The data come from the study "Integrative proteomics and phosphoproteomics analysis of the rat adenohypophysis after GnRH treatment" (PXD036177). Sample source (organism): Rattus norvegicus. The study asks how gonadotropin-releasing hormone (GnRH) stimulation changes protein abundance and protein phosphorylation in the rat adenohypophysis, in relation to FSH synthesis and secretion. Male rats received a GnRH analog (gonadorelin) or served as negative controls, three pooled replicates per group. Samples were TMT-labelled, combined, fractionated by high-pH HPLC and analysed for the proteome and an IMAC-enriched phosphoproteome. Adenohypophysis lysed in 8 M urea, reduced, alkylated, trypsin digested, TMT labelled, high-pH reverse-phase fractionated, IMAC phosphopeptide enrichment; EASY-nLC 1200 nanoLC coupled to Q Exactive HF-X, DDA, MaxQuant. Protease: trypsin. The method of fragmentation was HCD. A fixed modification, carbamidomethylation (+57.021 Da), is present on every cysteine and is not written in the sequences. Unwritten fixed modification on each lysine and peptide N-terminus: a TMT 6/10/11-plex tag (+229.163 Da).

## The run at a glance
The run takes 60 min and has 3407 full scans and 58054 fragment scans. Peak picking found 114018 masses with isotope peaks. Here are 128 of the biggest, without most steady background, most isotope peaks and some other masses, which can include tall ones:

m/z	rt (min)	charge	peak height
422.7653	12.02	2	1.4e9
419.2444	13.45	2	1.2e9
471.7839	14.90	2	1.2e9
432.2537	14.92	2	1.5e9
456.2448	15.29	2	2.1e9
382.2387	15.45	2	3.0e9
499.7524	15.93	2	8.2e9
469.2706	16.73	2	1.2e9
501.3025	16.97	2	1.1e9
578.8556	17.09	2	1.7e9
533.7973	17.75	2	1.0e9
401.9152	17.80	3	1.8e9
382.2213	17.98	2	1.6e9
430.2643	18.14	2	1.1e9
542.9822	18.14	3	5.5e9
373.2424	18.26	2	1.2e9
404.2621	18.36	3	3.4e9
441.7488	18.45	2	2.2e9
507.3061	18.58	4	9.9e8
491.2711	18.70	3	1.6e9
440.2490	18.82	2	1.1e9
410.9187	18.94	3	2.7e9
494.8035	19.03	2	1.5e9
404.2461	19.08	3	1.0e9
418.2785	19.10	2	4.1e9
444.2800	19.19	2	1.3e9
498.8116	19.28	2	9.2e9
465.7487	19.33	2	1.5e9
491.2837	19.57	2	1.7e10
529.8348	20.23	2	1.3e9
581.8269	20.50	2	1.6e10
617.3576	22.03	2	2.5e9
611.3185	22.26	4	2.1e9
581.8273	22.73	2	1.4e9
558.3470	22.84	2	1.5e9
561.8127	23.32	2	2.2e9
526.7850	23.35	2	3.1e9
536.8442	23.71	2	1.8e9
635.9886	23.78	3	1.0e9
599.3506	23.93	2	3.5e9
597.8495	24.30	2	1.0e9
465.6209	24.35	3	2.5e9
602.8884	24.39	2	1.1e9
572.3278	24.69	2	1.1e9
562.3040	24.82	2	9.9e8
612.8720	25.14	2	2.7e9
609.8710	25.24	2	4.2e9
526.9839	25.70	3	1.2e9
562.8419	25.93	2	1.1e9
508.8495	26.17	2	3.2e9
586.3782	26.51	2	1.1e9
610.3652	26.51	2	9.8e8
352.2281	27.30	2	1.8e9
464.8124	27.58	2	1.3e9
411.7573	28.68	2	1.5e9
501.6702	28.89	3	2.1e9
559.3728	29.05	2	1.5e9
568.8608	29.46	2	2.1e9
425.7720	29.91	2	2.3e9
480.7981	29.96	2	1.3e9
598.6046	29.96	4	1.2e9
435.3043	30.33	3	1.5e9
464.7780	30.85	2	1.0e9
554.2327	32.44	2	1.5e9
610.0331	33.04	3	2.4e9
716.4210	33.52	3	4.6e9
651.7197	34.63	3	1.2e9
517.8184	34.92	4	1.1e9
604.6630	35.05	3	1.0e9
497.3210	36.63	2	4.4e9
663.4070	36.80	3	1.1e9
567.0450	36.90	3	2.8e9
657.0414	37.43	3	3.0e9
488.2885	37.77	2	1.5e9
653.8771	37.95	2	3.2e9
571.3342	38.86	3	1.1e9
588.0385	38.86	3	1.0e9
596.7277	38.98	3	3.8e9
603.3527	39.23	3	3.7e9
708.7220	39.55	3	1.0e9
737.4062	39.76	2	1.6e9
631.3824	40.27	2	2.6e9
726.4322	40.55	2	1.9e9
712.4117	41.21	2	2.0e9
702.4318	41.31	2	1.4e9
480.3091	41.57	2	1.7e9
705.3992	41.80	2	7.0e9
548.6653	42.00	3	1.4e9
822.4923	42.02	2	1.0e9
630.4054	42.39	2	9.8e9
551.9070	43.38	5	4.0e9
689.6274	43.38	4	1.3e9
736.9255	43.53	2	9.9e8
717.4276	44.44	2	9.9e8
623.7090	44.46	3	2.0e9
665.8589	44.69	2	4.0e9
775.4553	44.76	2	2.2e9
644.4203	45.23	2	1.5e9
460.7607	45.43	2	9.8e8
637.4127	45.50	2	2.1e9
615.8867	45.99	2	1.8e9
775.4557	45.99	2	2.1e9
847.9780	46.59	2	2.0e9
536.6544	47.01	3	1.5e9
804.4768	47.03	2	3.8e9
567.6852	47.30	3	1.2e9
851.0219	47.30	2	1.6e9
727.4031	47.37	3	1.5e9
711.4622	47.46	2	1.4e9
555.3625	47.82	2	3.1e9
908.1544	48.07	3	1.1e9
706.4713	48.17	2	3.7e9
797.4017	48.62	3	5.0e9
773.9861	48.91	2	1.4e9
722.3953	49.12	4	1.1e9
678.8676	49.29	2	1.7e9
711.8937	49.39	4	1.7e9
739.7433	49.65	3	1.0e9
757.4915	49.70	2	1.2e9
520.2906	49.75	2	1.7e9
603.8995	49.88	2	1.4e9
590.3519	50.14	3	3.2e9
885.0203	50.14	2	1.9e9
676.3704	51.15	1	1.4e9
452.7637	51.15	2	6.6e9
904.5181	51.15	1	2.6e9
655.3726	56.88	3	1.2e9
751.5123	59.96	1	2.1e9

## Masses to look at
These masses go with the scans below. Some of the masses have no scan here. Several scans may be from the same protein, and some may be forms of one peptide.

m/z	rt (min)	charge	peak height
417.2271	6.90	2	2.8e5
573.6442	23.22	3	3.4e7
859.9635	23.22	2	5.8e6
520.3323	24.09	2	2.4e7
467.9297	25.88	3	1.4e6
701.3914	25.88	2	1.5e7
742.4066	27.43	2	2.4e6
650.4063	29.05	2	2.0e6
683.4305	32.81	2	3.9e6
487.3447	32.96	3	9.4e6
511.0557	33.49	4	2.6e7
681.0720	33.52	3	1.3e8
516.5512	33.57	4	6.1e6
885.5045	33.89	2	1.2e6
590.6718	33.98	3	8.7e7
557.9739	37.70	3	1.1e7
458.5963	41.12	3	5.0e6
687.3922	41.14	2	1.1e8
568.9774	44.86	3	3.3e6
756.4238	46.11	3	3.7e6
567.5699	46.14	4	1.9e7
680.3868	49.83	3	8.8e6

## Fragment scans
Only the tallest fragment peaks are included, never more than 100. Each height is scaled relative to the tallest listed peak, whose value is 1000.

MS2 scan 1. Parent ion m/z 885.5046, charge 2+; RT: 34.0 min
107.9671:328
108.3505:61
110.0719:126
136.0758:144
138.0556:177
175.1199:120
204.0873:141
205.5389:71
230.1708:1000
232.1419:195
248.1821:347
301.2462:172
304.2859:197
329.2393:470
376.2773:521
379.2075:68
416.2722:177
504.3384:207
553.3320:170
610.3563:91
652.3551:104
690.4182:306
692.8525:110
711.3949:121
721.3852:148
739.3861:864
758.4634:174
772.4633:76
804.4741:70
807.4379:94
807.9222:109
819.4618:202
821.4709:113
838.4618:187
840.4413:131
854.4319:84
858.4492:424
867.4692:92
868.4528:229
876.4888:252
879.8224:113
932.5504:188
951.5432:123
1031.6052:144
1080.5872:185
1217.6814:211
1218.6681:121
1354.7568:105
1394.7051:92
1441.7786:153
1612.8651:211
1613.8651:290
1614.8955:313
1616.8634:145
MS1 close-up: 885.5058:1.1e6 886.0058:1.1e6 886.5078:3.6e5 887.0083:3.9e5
Fragment ions: intact tag (230.1708) | b5 (739.3861) | y1 (376.2773) | b1 (329.2393) | y3 (690.4182) | precursor-H2O^2 (876.4888) | y8 (1217.6814) | y2 (504.3384) | y4 (819.4618) | y5 (932.5504) | b6 (838.4618) | b8 (1080.5872) | b2 (416.2722) | a1 (301.2462) | b3 (553.3320) | y10 (1441.7786) | y10^2 (721.3852) | y6 (1031.6052) | immonium H (110.0719) | b7 (951.5432) | y9 (1354.7568) | b10 (1394.7051) | b4 (610.3563)
Potential peptides:
- VSHGEVLEWQK [confident, 99%]
Source protein: Arsenite-resistance protein 2 (Srrt, A0A8I6AM26)

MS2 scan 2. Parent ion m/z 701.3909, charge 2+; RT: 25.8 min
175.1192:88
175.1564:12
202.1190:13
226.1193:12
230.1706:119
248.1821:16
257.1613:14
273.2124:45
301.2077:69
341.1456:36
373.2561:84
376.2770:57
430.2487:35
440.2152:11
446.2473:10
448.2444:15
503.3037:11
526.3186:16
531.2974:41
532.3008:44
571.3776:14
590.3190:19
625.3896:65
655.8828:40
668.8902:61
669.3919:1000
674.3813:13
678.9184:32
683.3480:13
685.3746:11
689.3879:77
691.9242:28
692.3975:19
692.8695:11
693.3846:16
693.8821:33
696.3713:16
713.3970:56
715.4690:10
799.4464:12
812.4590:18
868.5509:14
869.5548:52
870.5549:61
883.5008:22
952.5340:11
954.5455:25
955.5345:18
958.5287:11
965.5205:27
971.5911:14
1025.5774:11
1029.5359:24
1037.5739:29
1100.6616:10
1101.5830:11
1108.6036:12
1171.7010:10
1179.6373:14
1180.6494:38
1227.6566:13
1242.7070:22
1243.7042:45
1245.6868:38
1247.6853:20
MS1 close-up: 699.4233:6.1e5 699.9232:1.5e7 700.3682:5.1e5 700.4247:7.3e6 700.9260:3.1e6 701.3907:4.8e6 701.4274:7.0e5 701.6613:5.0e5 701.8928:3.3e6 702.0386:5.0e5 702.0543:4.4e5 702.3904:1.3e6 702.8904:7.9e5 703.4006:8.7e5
Fragment ions: precursor-CH4SO^2 (669.3919) | intact tag (230.1706) | y1 (175.1192) | y3 (373.2561) | b5 (689.3879) | b1 (301.2077) | b5-CH4SO (625.3896) | y6 (713.3970) | a1 (273.2124) | int(PQD) (341.1456) | y10-CH4SO (1037.5739) | y9 (954.5455) | b8 (1029.5359) | y8 (883.5008) | b4 (590.3190) | y7 (812.4590) | y6-NH3 (696.3713) | b4-CH4SO (526.3186) | b2 (448.2444) | y2-NH3 (257.1613) | b10 (1227.6566) | int(VPQD) (440.2152) | precursor-NH3^2 (692.8695) | y10 (1101.5830)
Potential peptides:
- AM[Oxidation]AAVPQDVVR [confident, 99%]
Source protein: BOS complex subunit NCLN (Ncln, Q5XIA1)

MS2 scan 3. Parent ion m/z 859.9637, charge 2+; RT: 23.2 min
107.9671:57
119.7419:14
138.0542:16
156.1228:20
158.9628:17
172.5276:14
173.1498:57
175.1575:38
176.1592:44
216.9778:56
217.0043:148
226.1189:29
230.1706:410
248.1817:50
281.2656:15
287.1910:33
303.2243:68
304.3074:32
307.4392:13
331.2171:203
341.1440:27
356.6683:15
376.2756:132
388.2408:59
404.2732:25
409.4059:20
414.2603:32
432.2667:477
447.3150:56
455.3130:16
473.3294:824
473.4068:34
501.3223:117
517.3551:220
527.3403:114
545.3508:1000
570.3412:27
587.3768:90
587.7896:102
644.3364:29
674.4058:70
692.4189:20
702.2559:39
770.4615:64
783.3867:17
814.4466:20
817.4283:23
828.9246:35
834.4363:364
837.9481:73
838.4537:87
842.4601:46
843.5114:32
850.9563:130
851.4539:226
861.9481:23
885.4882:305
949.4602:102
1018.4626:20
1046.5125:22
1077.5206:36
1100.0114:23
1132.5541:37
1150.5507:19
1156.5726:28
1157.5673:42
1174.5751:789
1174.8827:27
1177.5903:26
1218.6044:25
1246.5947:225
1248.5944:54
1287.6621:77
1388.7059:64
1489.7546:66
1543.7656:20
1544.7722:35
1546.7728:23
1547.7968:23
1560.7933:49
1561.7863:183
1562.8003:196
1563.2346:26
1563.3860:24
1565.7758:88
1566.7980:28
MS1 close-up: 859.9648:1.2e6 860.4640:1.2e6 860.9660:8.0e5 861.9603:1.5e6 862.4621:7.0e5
Fragment ions: b3 (545.3508) | y2 (473.3294) | y8 (1174.5751) | b2 (432.2667) | intact tag (230.1706) | y5 (834.4363) | b6 (885.4882) | precursor-NH3^2 (851.4539) | b9 (1246.5947) | a3 (517.3551) | b1 (331.2171) | y1 (376.2756) | precursor-H2O^2 (850.9563) | b3-H2O (527.3403) | y6 (949.4602) | y8^2 (587.7896) | y3 (587.3768) | y9 (1287.6621) | y4 (674.4058) | a1 (303.2243) | y10 (1388.7059) | b5 (770.4615) | int(PQDCSN) (702.2559) | b8 (1132.5541) | y7 (1077.5206) | b2-H2O (414.2603) | int(PQ) (226.1189) | y9^2 (644.3364) | y8-H2O (1156.5726) | y3-NH3 (570.3412) | int(PQD) (341.1440) | a2 (404.2732) | a9 (1218.6044)
Potential peptides:
- TTLPQDCSNPK [confident, 99%]
Source protein: Beta-galactosidase (Glb1, A6I3N5)

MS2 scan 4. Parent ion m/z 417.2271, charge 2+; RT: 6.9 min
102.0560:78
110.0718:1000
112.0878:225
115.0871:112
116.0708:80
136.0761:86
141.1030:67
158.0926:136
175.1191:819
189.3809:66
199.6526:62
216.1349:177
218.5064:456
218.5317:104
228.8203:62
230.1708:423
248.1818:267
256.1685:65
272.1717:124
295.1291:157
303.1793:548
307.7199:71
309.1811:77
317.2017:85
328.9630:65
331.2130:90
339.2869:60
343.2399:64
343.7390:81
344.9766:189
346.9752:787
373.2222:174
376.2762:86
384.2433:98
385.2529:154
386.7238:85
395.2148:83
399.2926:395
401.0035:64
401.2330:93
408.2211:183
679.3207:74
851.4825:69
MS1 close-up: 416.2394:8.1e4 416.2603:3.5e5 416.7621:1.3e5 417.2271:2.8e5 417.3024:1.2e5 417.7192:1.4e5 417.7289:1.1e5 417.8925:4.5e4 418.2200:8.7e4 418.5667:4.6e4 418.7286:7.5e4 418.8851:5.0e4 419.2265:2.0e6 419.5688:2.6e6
Fragment ions: nothing assigned
Potential peptides: no reliable match

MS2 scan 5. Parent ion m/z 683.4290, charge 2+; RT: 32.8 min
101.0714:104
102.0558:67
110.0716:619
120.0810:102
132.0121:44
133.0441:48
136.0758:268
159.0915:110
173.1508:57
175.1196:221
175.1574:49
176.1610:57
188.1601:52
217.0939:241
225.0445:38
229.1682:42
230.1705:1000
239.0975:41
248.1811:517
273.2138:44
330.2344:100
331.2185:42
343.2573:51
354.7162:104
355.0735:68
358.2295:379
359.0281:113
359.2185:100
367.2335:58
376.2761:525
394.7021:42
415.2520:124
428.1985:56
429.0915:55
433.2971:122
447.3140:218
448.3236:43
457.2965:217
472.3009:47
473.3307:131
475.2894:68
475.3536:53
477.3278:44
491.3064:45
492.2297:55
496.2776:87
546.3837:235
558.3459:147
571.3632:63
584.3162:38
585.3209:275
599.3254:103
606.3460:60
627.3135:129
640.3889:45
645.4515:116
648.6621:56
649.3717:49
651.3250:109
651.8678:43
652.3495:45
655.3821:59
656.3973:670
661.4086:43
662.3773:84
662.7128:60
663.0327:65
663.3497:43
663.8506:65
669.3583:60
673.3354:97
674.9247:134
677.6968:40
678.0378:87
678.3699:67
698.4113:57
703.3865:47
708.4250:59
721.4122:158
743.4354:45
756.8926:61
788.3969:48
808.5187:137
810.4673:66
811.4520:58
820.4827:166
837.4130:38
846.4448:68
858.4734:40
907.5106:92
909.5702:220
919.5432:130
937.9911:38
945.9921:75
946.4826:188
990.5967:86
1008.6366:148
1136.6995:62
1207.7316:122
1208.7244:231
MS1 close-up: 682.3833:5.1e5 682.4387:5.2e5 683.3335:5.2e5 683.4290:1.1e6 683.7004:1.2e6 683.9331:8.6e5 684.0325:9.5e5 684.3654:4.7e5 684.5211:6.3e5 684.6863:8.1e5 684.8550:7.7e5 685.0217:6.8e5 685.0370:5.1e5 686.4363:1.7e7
Fragment ions: intact tag (230.1705) | y1 (376.2761) | b1 (358.2295) | immonium Y (136.0758) | y3 (546.3837) | y6 (909.5702) | y2 (447.3140) | b2 (457.2965) | b5 (820.4827) | b4 (721.4122) | y7 (1008.6366) | b3 (558.3459) | y5 (808.5187) | precursor-NH3^2 (674.9247) | b6 (919.5432) | y4 (645.4515) | immonium Q (101.0714) | a1 (330.2344) | b7 (990.5967) | b4-H2O (703.3865)
Potential peptides:
- QVTYVVAK [confident, 99%]
Source protein: pre-rRNA 2'-O-ribose RNA methyltransferase FTSJ3 (Ftsj3, Q5RJT2)

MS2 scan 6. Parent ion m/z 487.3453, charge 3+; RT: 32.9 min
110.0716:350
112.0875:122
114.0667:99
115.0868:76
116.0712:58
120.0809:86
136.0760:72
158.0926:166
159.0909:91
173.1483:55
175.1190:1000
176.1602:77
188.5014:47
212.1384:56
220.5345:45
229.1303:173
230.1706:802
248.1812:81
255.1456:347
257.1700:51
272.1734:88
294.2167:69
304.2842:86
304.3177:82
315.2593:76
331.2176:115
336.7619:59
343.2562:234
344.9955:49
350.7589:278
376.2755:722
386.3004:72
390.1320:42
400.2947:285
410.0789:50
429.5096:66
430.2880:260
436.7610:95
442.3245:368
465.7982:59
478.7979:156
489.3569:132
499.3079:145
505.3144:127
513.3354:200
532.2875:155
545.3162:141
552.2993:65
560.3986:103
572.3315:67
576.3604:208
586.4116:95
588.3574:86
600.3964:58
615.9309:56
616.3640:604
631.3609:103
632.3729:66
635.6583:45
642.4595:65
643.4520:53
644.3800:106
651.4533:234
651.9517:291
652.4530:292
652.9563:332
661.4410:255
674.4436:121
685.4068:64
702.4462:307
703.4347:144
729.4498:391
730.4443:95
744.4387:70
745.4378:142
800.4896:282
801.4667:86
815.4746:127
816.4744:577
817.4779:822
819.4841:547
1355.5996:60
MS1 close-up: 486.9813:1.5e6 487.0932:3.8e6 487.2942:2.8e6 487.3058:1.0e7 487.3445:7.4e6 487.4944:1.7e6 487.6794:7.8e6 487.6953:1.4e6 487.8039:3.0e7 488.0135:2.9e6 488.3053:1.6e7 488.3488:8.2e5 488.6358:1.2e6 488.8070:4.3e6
Fragment ions: intact tag (230.1706) | y1 (376.2755) | b3^2 (400.2947) | b2^2 (350.7589) | y4 (661.4410) | y2 (489.3569) | y3 (560.3986) | b1^2 (294.2167)
Potential peptides:
- KLVTAIK [likely, 80%]
Source protein: Selenoprotein W (Selenow, P63301), if the peptide is right

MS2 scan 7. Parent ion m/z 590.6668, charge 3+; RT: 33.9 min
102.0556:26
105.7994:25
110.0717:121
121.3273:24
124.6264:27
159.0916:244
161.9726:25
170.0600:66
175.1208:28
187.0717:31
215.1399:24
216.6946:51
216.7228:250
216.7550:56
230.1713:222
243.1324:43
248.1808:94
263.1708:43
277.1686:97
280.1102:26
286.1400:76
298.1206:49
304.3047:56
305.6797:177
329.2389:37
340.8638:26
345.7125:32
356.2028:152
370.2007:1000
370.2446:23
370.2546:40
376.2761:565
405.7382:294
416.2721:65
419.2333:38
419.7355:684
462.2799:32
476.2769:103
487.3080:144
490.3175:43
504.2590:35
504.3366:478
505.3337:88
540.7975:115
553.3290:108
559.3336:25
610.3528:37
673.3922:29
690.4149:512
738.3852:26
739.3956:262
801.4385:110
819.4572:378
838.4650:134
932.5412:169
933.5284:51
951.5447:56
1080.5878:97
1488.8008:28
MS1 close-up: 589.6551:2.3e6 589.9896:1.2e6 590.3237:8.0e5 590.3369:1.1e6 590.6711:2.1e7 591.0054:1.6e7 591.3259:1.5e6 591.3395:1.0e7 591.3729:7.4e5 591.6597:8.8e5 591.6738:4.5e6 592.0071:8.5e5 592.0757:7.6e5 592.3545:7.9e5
Same neutral mass as scan 1, in a different charge state and at about the same time. Recurring here: scan 1's b6, b7, b8, y1, y2, y3, y4 and y5.
Fragment ions: b5^2 (370.2007) | b6^2 (419.7355) | y1 (376.2761) | y3 (690.4149) | y2 (504.3366) | y4 (819.4572) | b5 (739.3956) | immonium W (159.0916) | intact tag (230.1713) | b4^2 (305.6797) | y5 (932.5412) | y2-NH3 (487.3080) | b6 (838.4650) | immonium H (110.0717) | b8^2 (540.7975) | b3 (553.3290) | b7^2 (476.2769) | b3^2 (277.1686) | b8 (1080.5878) | int(GEV) (286.1400) | b2 (416.2721) | b7 (951.5447) | b7-H2O (933.5284) | int(LE) (243.1324) | b1 (329.2389) | b4 (610.3528) | y3^2 (345.7125) | int(GE) (187.0717) | y3-NH3 (673.3922) | immonium E (102.0556) | int(LE-CO) (215.1399)
Potential peptides:
- VSHGEVLEWQK [probable, 90%]
Source protein: Arsenite-resistance protein 2 (Srrt, A0A8I6AM26)

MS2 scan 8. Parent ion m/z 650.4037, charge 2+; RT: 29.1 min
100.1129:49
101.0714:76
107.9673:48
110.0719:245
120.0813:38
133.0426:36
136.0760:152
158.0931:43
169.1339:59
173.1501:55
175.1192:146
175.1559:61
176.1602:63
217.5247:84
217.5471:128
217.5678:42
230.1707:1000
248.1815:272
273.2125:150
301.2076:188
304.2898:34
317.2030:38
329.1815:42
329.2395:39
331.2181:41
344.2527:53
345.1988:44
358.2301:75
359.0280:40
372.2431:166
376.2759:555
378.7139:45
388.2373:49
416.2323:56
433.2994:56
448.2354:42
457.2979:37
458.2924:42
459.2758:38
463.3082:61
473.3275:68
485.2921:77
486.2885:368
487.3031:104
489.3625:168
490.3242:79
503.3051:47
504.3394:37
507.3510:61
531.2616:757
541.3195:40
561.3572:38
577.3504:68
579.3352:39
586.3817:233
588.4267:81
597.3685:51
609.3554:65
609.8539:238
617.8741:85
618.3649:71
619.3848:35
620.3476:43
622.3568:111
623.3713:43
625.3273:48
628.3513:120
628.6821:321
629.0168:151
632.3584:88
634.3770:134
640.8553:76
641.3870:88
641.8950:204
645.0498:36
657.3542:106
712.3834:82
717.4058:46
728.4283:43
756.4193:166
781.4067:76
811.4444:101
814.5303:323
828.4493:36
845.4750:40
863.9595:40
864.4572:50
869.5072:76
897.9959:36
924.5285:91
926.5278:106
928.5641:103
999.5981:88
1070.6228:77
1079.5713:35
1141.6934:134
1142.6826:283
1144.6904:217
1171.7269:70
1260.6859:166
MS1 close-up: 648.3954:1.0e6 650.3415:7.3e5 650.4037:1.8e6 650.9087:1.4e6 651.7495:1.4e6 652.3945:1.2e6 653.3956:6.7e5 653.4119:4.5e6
Fragment ions: intact tag (230.1707) | y1 (376.2759) | b3 (486.2885) | y5 (814.5303) | precursor-NH3^2 (641.8950) | b1 (301.2076) | y2 (489.3625) | b2 (372.2431) | a1 (273.2125) | y6 (928.5641) | b6 (811.4444) | b7 (924.5285) | y7 (999.5981) | b5 (712.3834) | y3 (588.4267) | a2 (344.2527) | a3 (458.2924)
Potential peptides:
- AANPEVLK [probable, 90%]
Source protein: Family with sequence similarity 13, member A (Fam13a, D3ZA02)

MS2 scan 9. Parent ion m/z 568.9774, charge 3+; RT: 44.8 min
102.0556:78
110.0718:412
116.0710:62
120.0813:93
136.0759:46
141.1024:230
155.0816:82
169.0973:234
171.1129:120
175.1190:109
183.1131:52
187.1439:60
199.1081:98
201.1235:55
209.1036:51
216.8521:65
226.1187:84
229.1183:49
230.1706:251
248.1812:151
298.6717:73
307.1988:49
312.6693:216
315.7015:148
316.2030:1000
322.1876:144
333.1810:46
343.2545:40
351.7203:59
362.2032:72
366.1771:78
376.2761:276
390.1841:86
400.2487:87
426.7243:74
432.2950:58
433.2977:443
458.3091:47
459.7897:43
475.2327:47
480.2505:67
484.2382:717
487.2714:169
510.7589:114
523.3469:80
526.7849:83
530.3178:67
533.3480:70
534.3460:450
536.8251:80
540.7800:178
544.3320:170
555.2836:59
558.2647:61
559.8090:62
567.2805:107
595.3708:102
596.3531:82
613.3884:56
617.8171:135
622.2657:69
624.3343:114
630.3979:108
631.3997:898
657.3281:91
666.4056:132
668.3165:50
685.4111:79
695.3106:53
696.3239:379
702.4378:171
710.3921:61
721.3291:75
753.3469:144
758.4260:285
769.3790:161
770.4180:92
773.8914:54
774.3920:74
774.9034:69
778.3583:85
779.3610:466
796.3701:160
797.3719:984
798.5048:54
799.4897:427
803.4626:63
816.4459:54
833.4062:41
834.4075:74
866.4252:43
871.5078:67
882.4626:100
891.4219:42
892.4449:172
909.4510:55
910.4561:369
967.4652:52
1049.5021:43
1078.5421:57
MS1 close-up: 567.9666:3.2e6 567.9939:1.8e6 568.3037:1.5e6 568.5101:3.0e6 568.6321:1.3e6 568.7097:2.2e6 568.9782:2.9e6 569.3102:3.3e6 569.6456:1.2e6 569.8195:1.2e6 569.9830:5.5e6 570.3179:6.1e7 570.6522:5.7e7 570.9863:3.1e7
Fragment ions: b6 (758.4260) | intact tag (230.1706) | y1 (175.1190) | y7-CH4SO (770.4180) | y6-CH4SO (657.3281) | immonium E (102.0556) | y6 (721.3291) | y7 (834.4075) | y5 (622.2657) | b4 (530.3178) | b7 (871.5078) | y5-CH4SO (558.2647)
Potential peptides:
- AGATLDILVENM[Oxidation]GR [likely, 65%]
Source protein: Beta-galactosidase (Glb1, A6I3N5), if the peptide is right

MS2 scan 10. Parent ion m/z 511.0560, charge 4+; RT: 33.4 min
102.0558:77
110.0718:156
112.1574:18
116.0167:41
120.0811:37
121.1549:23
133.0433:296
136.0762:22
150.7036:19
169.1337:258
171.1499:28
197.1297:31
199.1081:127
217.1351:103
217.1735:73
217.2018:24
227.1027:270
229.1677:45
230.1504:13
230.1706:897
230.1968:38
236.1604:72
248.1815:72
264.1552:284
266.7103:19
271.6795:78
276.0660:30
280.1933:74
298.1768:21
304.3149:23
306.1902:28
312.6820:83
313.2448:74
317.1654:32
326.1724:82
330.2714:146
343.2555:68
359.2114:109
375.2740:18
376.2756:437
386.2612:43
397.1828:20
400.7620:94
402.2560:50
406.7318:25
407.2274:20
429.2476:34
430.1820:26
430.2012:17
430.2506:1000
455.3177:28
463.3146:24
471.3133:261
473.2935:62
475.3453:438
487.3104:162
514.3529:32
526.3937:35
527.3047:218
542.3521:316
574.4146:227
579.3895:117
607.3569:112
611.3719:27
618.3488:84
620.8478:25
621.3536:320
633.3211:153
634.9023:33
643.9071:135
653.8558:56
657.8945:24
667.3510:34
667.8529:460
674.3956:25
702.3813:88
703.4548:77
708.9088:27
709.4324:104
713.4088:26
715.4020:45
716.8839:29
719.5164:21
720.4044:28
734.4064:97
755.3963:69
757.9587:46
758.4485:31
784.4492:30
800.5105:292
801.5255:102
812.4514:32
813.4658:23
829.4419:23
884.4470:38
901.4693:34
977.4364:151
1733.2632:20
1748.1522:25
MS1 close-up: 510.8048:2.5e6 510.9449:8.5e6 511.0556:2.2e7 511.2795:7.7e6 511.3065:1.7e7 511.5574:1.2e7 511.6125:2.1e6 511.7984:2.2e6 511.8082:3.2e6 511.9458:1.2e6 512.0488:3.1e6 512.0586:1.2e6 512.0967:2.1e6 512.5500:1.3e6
Fragment ions: b2 (430.2506) | intact tag (230.1706) | y2 (475.3453) | y1 (376.2756) | b7^2 (621.3536) | y5 (800.5105) | y3 (574.4146) | b3 (527.3047) | y7^2 (643.9071) | y6^2 (579.3895) | b1 (359.2114) | y8^2 (709.4324) | b9^2 (734.4064) | y5^2 (400.7620) | int(MEK) (618.3488) | int(PEV) (326.1724) | immonium E (102.0558) | y4 (703.4548) | b5 (755.3963) | y8^3 (473.2935) | a2 (402.2560) | y9^2 (757.9587) | int(PMEK) (715.4020) | b6 (884.4470) | y7-H2O^2 (634.9023) | int(PPMEK) (812.4514) | int(EKPE) (713.4088)
Potential peptides:
- EAPPMEKPEVVK [confident, 99%]
Source protein: Small ribosomal subunit protein uS19 (Rps15, P62845)

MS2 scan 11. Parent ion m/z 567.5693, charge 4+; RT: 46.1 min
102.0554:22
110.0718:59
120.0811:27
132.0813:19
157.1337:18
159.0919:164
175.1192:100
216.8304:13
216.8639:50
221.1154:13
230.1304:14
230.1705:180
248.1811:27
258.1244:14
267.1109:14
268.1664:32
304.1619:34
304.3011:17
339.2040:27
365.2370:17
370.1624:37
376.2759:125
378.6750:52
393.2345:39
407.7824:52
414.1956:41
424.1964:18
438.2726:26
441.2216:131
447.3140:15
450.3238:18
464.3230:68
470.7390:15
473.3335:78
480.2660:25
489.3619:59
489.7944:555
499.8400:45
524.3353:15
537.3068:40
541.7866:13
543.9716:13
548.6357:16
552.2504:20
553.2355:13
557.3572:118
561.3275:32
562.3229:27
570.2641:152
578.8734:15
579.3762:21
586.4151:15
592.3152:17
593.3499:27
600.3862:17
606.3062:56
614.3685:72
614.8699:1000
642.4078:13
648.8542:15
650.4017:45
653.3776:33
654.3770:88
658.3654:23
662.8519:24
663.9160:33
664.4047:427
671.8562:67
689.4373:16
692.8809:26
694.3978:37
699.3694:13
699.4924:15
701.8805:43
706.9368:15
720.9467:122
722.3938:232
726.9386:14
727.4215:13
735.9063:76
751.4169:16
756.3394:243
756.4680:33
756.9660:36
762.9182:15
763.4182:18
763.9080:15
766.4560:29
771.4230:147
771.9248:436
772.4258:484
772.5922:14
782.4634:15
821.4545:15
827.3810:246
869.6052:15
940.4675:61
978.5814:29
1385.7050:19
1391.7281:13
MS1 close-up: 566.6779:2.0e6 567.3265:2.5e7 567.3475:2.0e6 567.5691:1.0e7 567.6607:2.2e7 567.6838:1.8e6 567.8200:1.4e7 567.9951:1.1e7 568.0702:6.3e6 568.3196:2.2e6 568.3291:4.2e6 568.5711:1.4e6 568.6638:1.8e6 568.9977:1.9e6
Fragment ions: b7^2 (614.8699) | b8^2 (664.4047) | y6 (827.3810) | y5 (756.3394) | intact tag (230.1705) | immonium W (159.0919) | y4 (570.2641) | y3 (441.2216) | b9^2 (720.9467) | b6^2 (557.3572) | y1 (175.1192) | b4^2 (464.3230) | y7 (940.4675) | immonium H (110.0718) | y5^2 (378.6750) | b3^2 (407.7824) | b5^2 (499.8400) | y6^2 (414.1956) | y5-NH3^2 (370.1624) | b10^2 13C (756.9660) | y2 (304.1619) | b10^2 (756.4680) | immonium E (102.0554) | y4-H2O (552.2504) | y3-NH3 (424.1964) | y7^2 (470.7390) | int(AW) (258.1244) | int(AW-CO) (230.1304) | int(EH) (267.1109) | y3^2 (221.1154) | y4-NH3 (553.2355)
Potential peptides:
- KINLADDVLAWEHER [confident, 99%]
Source protein: BOS complex subunit NCLN (Ncln, Q5XIA1)

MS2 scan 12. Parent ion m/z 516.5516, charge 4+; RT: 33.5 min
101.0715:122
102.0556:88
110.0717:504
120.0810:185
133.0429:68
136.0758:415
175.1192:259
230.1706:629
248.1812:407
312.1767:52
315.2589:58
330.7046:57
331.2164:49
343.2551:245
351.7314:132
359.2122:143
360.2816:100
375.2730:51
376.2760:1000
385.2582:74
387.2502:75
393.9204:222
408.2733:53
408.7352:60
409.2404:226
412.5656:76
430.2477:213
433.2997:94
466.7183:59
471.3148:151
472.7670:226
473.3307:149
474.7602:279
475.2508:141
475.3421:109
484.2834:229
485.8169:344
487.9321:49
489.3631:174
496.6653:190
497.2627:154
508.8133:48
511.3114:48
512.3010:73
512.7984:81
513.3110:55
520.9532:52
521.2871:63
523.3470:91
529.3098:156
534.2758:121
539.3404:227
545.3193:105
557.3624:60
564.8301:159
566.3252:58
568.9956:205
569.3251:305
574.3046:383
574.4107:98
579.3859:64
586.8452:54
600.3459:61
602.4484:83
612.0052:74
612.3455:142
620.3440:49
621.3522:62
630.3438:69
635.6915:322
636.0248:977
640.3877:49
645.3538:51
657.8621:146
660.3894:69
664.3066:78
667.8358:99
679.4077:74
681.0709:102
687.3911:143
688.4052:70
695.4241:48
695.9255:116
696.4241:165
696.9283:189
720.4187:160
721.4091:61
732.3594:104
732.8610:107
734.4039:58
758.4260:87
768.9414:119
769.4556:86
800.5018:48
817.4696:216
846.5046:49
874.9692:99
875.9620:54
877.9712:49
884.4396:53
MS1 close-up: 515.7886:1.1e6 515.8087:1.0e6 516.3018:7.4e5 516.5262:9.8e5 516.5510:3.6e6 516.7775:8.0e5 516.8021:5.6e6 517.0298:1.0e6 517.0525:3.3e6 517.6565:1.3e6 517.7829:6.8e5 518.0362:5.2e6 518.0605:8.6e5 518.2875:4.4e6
Relative to scan 10, this peptide measures about 21.98 Da heavier. Recurring here: that scan's b1, b2, b6, b7^2, y1, y2 and y3. Shifted by that mass, divided by the ion's charge: scan 10's y8^2 to 720.4187, y9^2 to 768.9414.
Fragment ions: y1 (376.2760) | intact tag (230.1706) | y11^3 13C (569.3251) | y10^4 (409.2404) | y6^3 (393.9204) | y10^2 (817.4696) | b2 (430.2477) | y11^3 (568.9956) | y8^2 (720.4187) | b1 (359.2122) | b7-H2O^2 (612.3455) | y9^2 (768.9414) | y2 (475.3421) | y10^3 (545.3193) | y3 (574.4107) | immonium E (102.0556) | b7^2 (621.3522) | b6 (884.4396) | a1 (331.2164)
Potential peptides:
- EAPPMEKPEVVK and a sodium ion in place of a proton (+21.982 Da), position not fixed by the fragments [probable, 90%]
Source protein: Small ribosomal subunit protein uS19 (Rps15, P62845)

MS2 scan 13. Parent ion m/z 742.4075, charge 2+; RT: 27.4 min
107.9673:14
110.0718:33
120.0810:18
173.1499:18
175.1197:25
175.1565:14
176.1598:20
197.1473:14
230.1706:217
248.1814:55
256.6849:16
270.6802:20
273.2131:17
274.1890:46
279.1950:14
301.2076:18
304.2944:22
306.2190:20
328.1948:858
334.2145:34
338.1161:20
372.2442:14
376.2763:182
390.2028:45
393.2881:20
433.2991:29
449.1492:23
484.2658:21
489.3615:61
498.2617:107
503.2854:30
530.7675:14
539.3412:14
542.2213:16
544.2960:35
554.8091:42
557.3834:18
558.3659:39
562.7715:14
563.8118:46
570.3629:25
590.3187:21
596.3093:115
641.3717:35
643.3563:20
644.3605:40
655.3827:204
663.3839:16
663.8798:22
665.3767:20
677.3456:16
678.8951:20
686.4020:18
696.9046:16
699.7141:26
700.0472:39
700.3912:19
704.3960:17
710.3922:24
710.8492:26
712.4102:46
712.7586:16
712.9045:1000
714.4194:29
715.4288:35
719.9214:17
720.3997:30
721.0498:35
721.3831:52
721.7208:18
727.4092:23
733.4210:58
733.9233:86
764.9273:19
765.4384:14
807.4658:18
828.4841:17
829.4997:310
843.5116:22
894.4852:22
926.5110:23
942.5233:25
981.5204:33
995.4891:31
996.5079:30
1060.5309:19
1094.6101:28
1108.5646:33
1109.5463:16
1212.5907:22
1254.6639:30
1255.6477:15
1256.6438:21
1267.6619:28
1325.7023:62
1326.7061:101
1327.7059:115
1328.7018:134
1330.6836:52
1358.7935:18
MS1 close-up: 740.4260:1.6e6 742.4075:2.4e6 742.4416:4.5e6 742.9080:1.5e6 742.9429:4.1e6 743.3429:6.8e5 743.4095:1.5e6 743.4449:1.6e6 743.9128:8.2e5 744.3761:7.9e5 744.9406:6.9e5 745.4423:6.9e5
Fragment ions: intact tag (230.1706) | y1 (376.2763) | y2 (489.3615) | b1 (390.2028) | y7 (981.5204) | b2 (503.2854) | y8 (1094.6101) | y6 (894.4852) | b3 (590.3187) | y5 (807.4658) | b4 (677.3456)
Potential peptides:
- CLSSCGTIK [probable, 90%]
Source protein: Ribosomal RNA-processing protein 7 homolog A (Rrp7a, D4AE65)

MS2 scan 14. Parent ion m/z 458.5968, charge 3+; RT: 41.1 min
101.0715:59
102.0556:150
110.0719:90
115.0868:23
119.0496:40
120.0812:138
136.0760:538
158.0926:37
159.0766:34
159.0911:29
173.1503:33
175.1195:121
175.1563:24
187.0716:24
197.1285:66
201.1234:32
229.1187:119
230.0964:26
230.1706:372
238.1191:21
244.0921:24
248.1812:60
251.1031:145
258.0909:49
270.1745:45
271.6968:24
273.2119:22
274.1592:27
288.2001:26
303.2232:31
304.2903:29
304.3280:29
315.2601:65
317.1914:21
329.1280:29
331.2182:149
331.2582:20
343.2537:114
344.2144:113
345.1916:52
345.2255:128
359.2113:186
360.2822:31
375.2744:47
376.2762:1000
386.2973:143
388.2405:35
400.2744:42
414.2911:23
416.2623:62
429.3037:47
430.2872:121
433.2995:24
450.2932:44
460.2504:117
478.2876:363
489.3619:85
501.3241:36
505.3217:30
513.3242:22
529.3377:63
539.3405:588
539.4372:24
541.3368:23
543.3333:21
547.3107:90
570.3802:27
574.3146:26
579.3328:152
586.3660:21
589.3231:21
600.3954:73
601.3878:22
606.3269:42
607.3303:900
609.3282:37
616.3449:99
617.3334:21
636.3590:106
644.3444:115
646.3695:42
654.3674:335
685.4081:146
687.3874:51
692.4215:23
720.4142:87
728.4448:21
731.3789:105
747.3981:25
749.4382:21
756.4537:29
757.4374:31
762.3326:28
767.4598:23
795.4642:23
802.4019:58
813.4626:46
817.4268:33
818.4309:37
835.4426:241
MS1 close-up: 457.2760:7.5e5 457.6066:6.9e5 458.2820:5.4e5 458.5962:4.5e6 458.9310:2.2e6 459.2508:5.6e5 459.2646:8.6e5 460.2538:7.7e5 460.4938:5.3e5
Fragment ions: y1 (376.2762) | b3 (607.3303) | y2 (539.3405) | immonium Y (136.0760) | intact tag (230.1706) | b2 (478.2876) | y3 (654.3674) | b5 (835.4426) | a3 (579.3328) | immonium E (102.0556) | b1 (331.2182) | immonium F (120.0812) | int(LD) (229.1187) | y3-H2O (636.3590) | b4 (720.4142) | precursor^2 (687.3874) | y2^2 (270.1745) | a2 (450.2932) | b5-H2O (817.4268) | int(LD-CO) (201.1234) | a1 (303.2232) | a4 (692.4215) | b3-H2O (589.3231) | y4-H2O (749.4382)
Potential peptides:
- TFELDYK [confident, 99%]
Source protein: Beta-galactosidase (Glb1, A6I3N5)

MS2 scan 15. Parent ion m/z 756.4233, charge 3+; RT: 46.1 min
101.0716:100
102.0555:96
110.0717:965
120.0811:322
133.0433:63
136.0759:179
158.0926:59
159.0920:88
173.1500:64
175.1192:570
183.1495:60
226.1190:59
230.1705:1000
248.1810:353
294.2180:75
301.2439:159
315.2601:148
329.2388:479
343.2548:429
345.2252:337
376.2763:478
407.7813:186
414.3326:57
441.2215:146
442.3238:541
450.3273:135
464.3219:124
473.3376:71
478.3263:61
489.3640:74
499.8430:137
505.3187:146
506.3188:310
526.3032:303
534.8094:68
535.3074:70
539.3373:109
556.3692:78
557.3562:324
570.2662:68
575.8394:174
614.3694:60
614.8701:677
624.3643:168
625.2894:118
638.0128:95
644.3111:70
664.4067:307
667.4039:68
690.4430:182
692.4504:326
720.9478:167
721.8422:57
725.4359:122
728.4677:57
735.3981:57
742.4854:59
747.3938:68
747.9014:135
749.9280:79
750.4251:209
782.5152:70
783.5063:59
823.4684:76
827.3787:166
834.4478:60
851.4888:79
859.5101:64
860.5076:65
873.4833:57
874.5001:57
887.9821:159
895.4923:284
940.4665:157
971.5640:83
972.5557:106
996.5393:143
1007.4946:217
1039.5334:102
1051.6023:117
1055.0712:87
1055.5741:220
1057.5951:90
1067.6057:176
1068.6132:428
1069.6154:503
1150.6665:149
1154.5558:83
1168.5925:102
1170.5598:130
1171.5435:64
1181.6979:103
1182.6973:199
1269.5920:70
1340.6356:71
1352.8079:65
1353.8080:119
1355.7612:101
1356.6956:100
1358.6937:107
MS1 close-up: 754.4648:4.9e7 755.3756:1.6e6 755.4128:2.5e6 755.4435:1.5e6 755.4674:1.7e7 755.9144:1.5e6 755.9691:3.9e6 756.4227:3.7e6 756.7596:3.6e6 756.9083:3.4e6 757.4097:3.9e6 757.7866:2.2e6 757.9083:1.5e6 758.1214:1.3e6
The same neutral mass as scan 11, in a different charge state and at about the same time. Shared peaks include scan 11's b7^2, b8^2, b9^2, y1, y3, y4, y6 and y7.
Fragment ions: intact tag (230.1705) | immonium H (110.0717) | b7^2 (614.8701) | y1 (175.1192) | b6^2 (557.3562) | b8^2 (664.4067) | precursor-H2O^3 (750.4251) | b3^2 (407.7813) | b9^2 (720.9478) | y6 (827.3787) | y7 (940.4665) | y3 (441.2215) | b5^2 (499.8430) | b4^2 (464.3219) | y8 (1039.5334) | immonium E (102.0555) | immonium W (159.0920) | y9 (1154.5558) | b1^2 (294.2180) | y11 (1340.6356) | y10 (1269.5920) | y4 (570.2662) | y1-NH3 (158.0926)
Potential peptides:
- KINLADDVLAWEHER [confident, 99%]
Source protein: BOS complex subunit NCLN (Ncln, Q5XIA1)

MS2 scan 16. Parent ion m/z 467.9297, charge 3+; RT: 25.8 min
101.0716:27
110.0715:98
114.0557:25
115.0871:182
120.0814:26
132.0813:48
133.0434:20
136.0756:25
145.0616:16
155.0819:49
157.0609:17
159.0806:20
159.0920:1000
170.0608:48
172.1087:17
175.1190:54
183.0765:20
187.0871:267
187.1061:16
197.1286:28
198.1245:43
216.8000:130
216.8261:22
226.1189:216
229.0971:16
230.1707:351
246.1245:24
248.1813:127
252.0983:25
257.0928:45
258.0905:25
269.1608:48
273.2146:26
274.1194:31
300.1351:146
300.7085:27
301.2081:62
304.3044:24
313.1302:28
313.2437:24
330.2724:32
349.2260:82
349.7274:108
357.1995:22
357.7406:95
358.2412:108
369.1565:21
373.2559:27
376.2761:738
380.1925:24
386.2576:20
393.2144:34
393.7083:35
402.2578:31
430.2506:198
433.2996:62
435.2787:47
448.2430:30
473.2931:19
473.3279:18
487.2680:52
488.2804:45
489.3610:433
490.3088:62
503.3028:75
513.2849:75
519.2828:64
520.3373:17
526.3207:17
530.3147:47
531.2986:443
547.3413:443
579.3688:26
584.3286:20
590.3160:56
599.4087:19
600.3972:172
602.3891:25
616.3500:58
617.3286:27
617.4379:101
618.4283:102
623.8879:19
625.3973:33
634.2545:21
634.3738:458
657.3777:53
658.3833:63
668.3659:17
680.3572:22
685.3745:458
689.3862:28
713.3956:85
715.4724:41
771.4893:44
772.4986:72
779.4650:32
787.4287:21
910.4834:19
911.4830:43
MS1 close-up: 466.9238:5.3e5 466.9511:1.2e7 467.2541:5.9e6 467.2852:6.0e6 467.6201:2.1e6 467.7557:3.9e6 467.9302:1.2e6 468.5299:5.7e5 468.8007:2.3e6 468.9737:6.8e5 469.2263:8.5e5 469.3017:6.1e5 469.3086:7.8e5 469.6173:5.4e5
The same neutral mass as scan 2, in a different charge state and at about the same time. The peaks in common include scan 2's b1, b2, b4, b5, y1, y3 and y6.
Fragment ions: intact tag (230.1707) | y6 (713.3956) | b3 (519.2828) | b1 (301.2081) | y5 (616.3500) | b4 (590.3160) | y1 (175.1190) | y4 (488.2804) | b2 (448.2430) | b5 (689.3862) | immonium Q (101.0716) | y3 (373.2559) | a1 (273.2146) | y6^2 (357.1995) | b4-CH4SO (526.3207)
Potential peptides:
- AM[Oxidation]AAVPQDVVR [probable, 90%]
Source protein: BOS complex subunit NCLN (Ncln, Q5XIA1)
Probably co-isolated: AETPGPQIK (3+, m/z 466.95): y1 (376.2761) | b2 (430.2506) | y2 (489.3610) | b3 (531.2986) | b5 (685.3745) | y5 (771.4893) | b7 (910.4834)

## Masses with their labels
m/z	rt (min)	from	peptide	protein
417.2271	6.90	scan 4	no label	-
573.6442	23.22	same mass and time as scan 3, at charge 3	TTLPQDCSNPK	Glb1
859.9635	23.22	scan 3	TTLPQDCSNPK	Glb1
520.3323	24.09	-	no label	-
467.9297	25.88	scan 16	AM[Oxidation]AAVPQDVVR	Ncln
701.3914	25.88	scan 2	AM[Oxidation]AAVPQDVVR	Ncln
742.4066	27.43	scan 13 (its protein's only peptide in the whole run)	CLSSCGTIK	Rrp7a (rests on one peptide)
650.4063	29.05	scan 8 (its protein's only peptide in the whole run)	AANPEVLK	Fam13a (rests on one peptide)
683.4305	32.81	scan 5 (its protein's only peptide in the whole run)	QVTYVVAK	Ftsj3 (rests on one peptide)
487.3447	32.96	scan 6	KLVTAIK (uncertain)	Selenow, if the peptide is right
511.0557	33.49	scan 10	EAPPMEKPEVVK	Rps15
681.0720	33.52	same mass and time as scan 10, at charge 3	EAPPMEKPEVVK	Rps15
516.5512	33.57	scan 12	EAPPMEKPEVVK plus a sodium ion in place of a proton (+21.982 Da), site not determined	Rps15
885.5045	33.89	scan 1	VSHGEVLEWQK	Srrt
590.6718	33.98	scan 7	VSHGEVLEWQK	Srrt
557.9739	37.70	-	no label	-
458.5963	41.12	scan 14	TFELDYK	Glb1
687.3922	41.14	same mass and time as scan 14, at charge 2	TFELDYK	Glb1
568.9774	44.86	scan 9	AGATLDILVENM[Oxidation]GR (uncertain)	Glb1, if the peptide is right
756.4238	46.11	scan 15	KINLADDVLAWEHER	Ncln
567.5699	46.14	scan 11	KINLADDVLAWEHER	Ncln
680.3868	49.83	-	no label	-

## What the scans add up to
- Scans 2, 11, 15 and 16: 2 peptides of BOS complex subunit NCLN (Ncln, Q5XIA1). These scans cover residues 115-125 and 360-374 of its 563 residues.
- Scans 3 and 14: 2 peptides of Beta-galactosidase (Glb1, A6I3N5). These scans cover residues 32-38 and 421-431 of its 647 residues. Scan 9 may belong here too.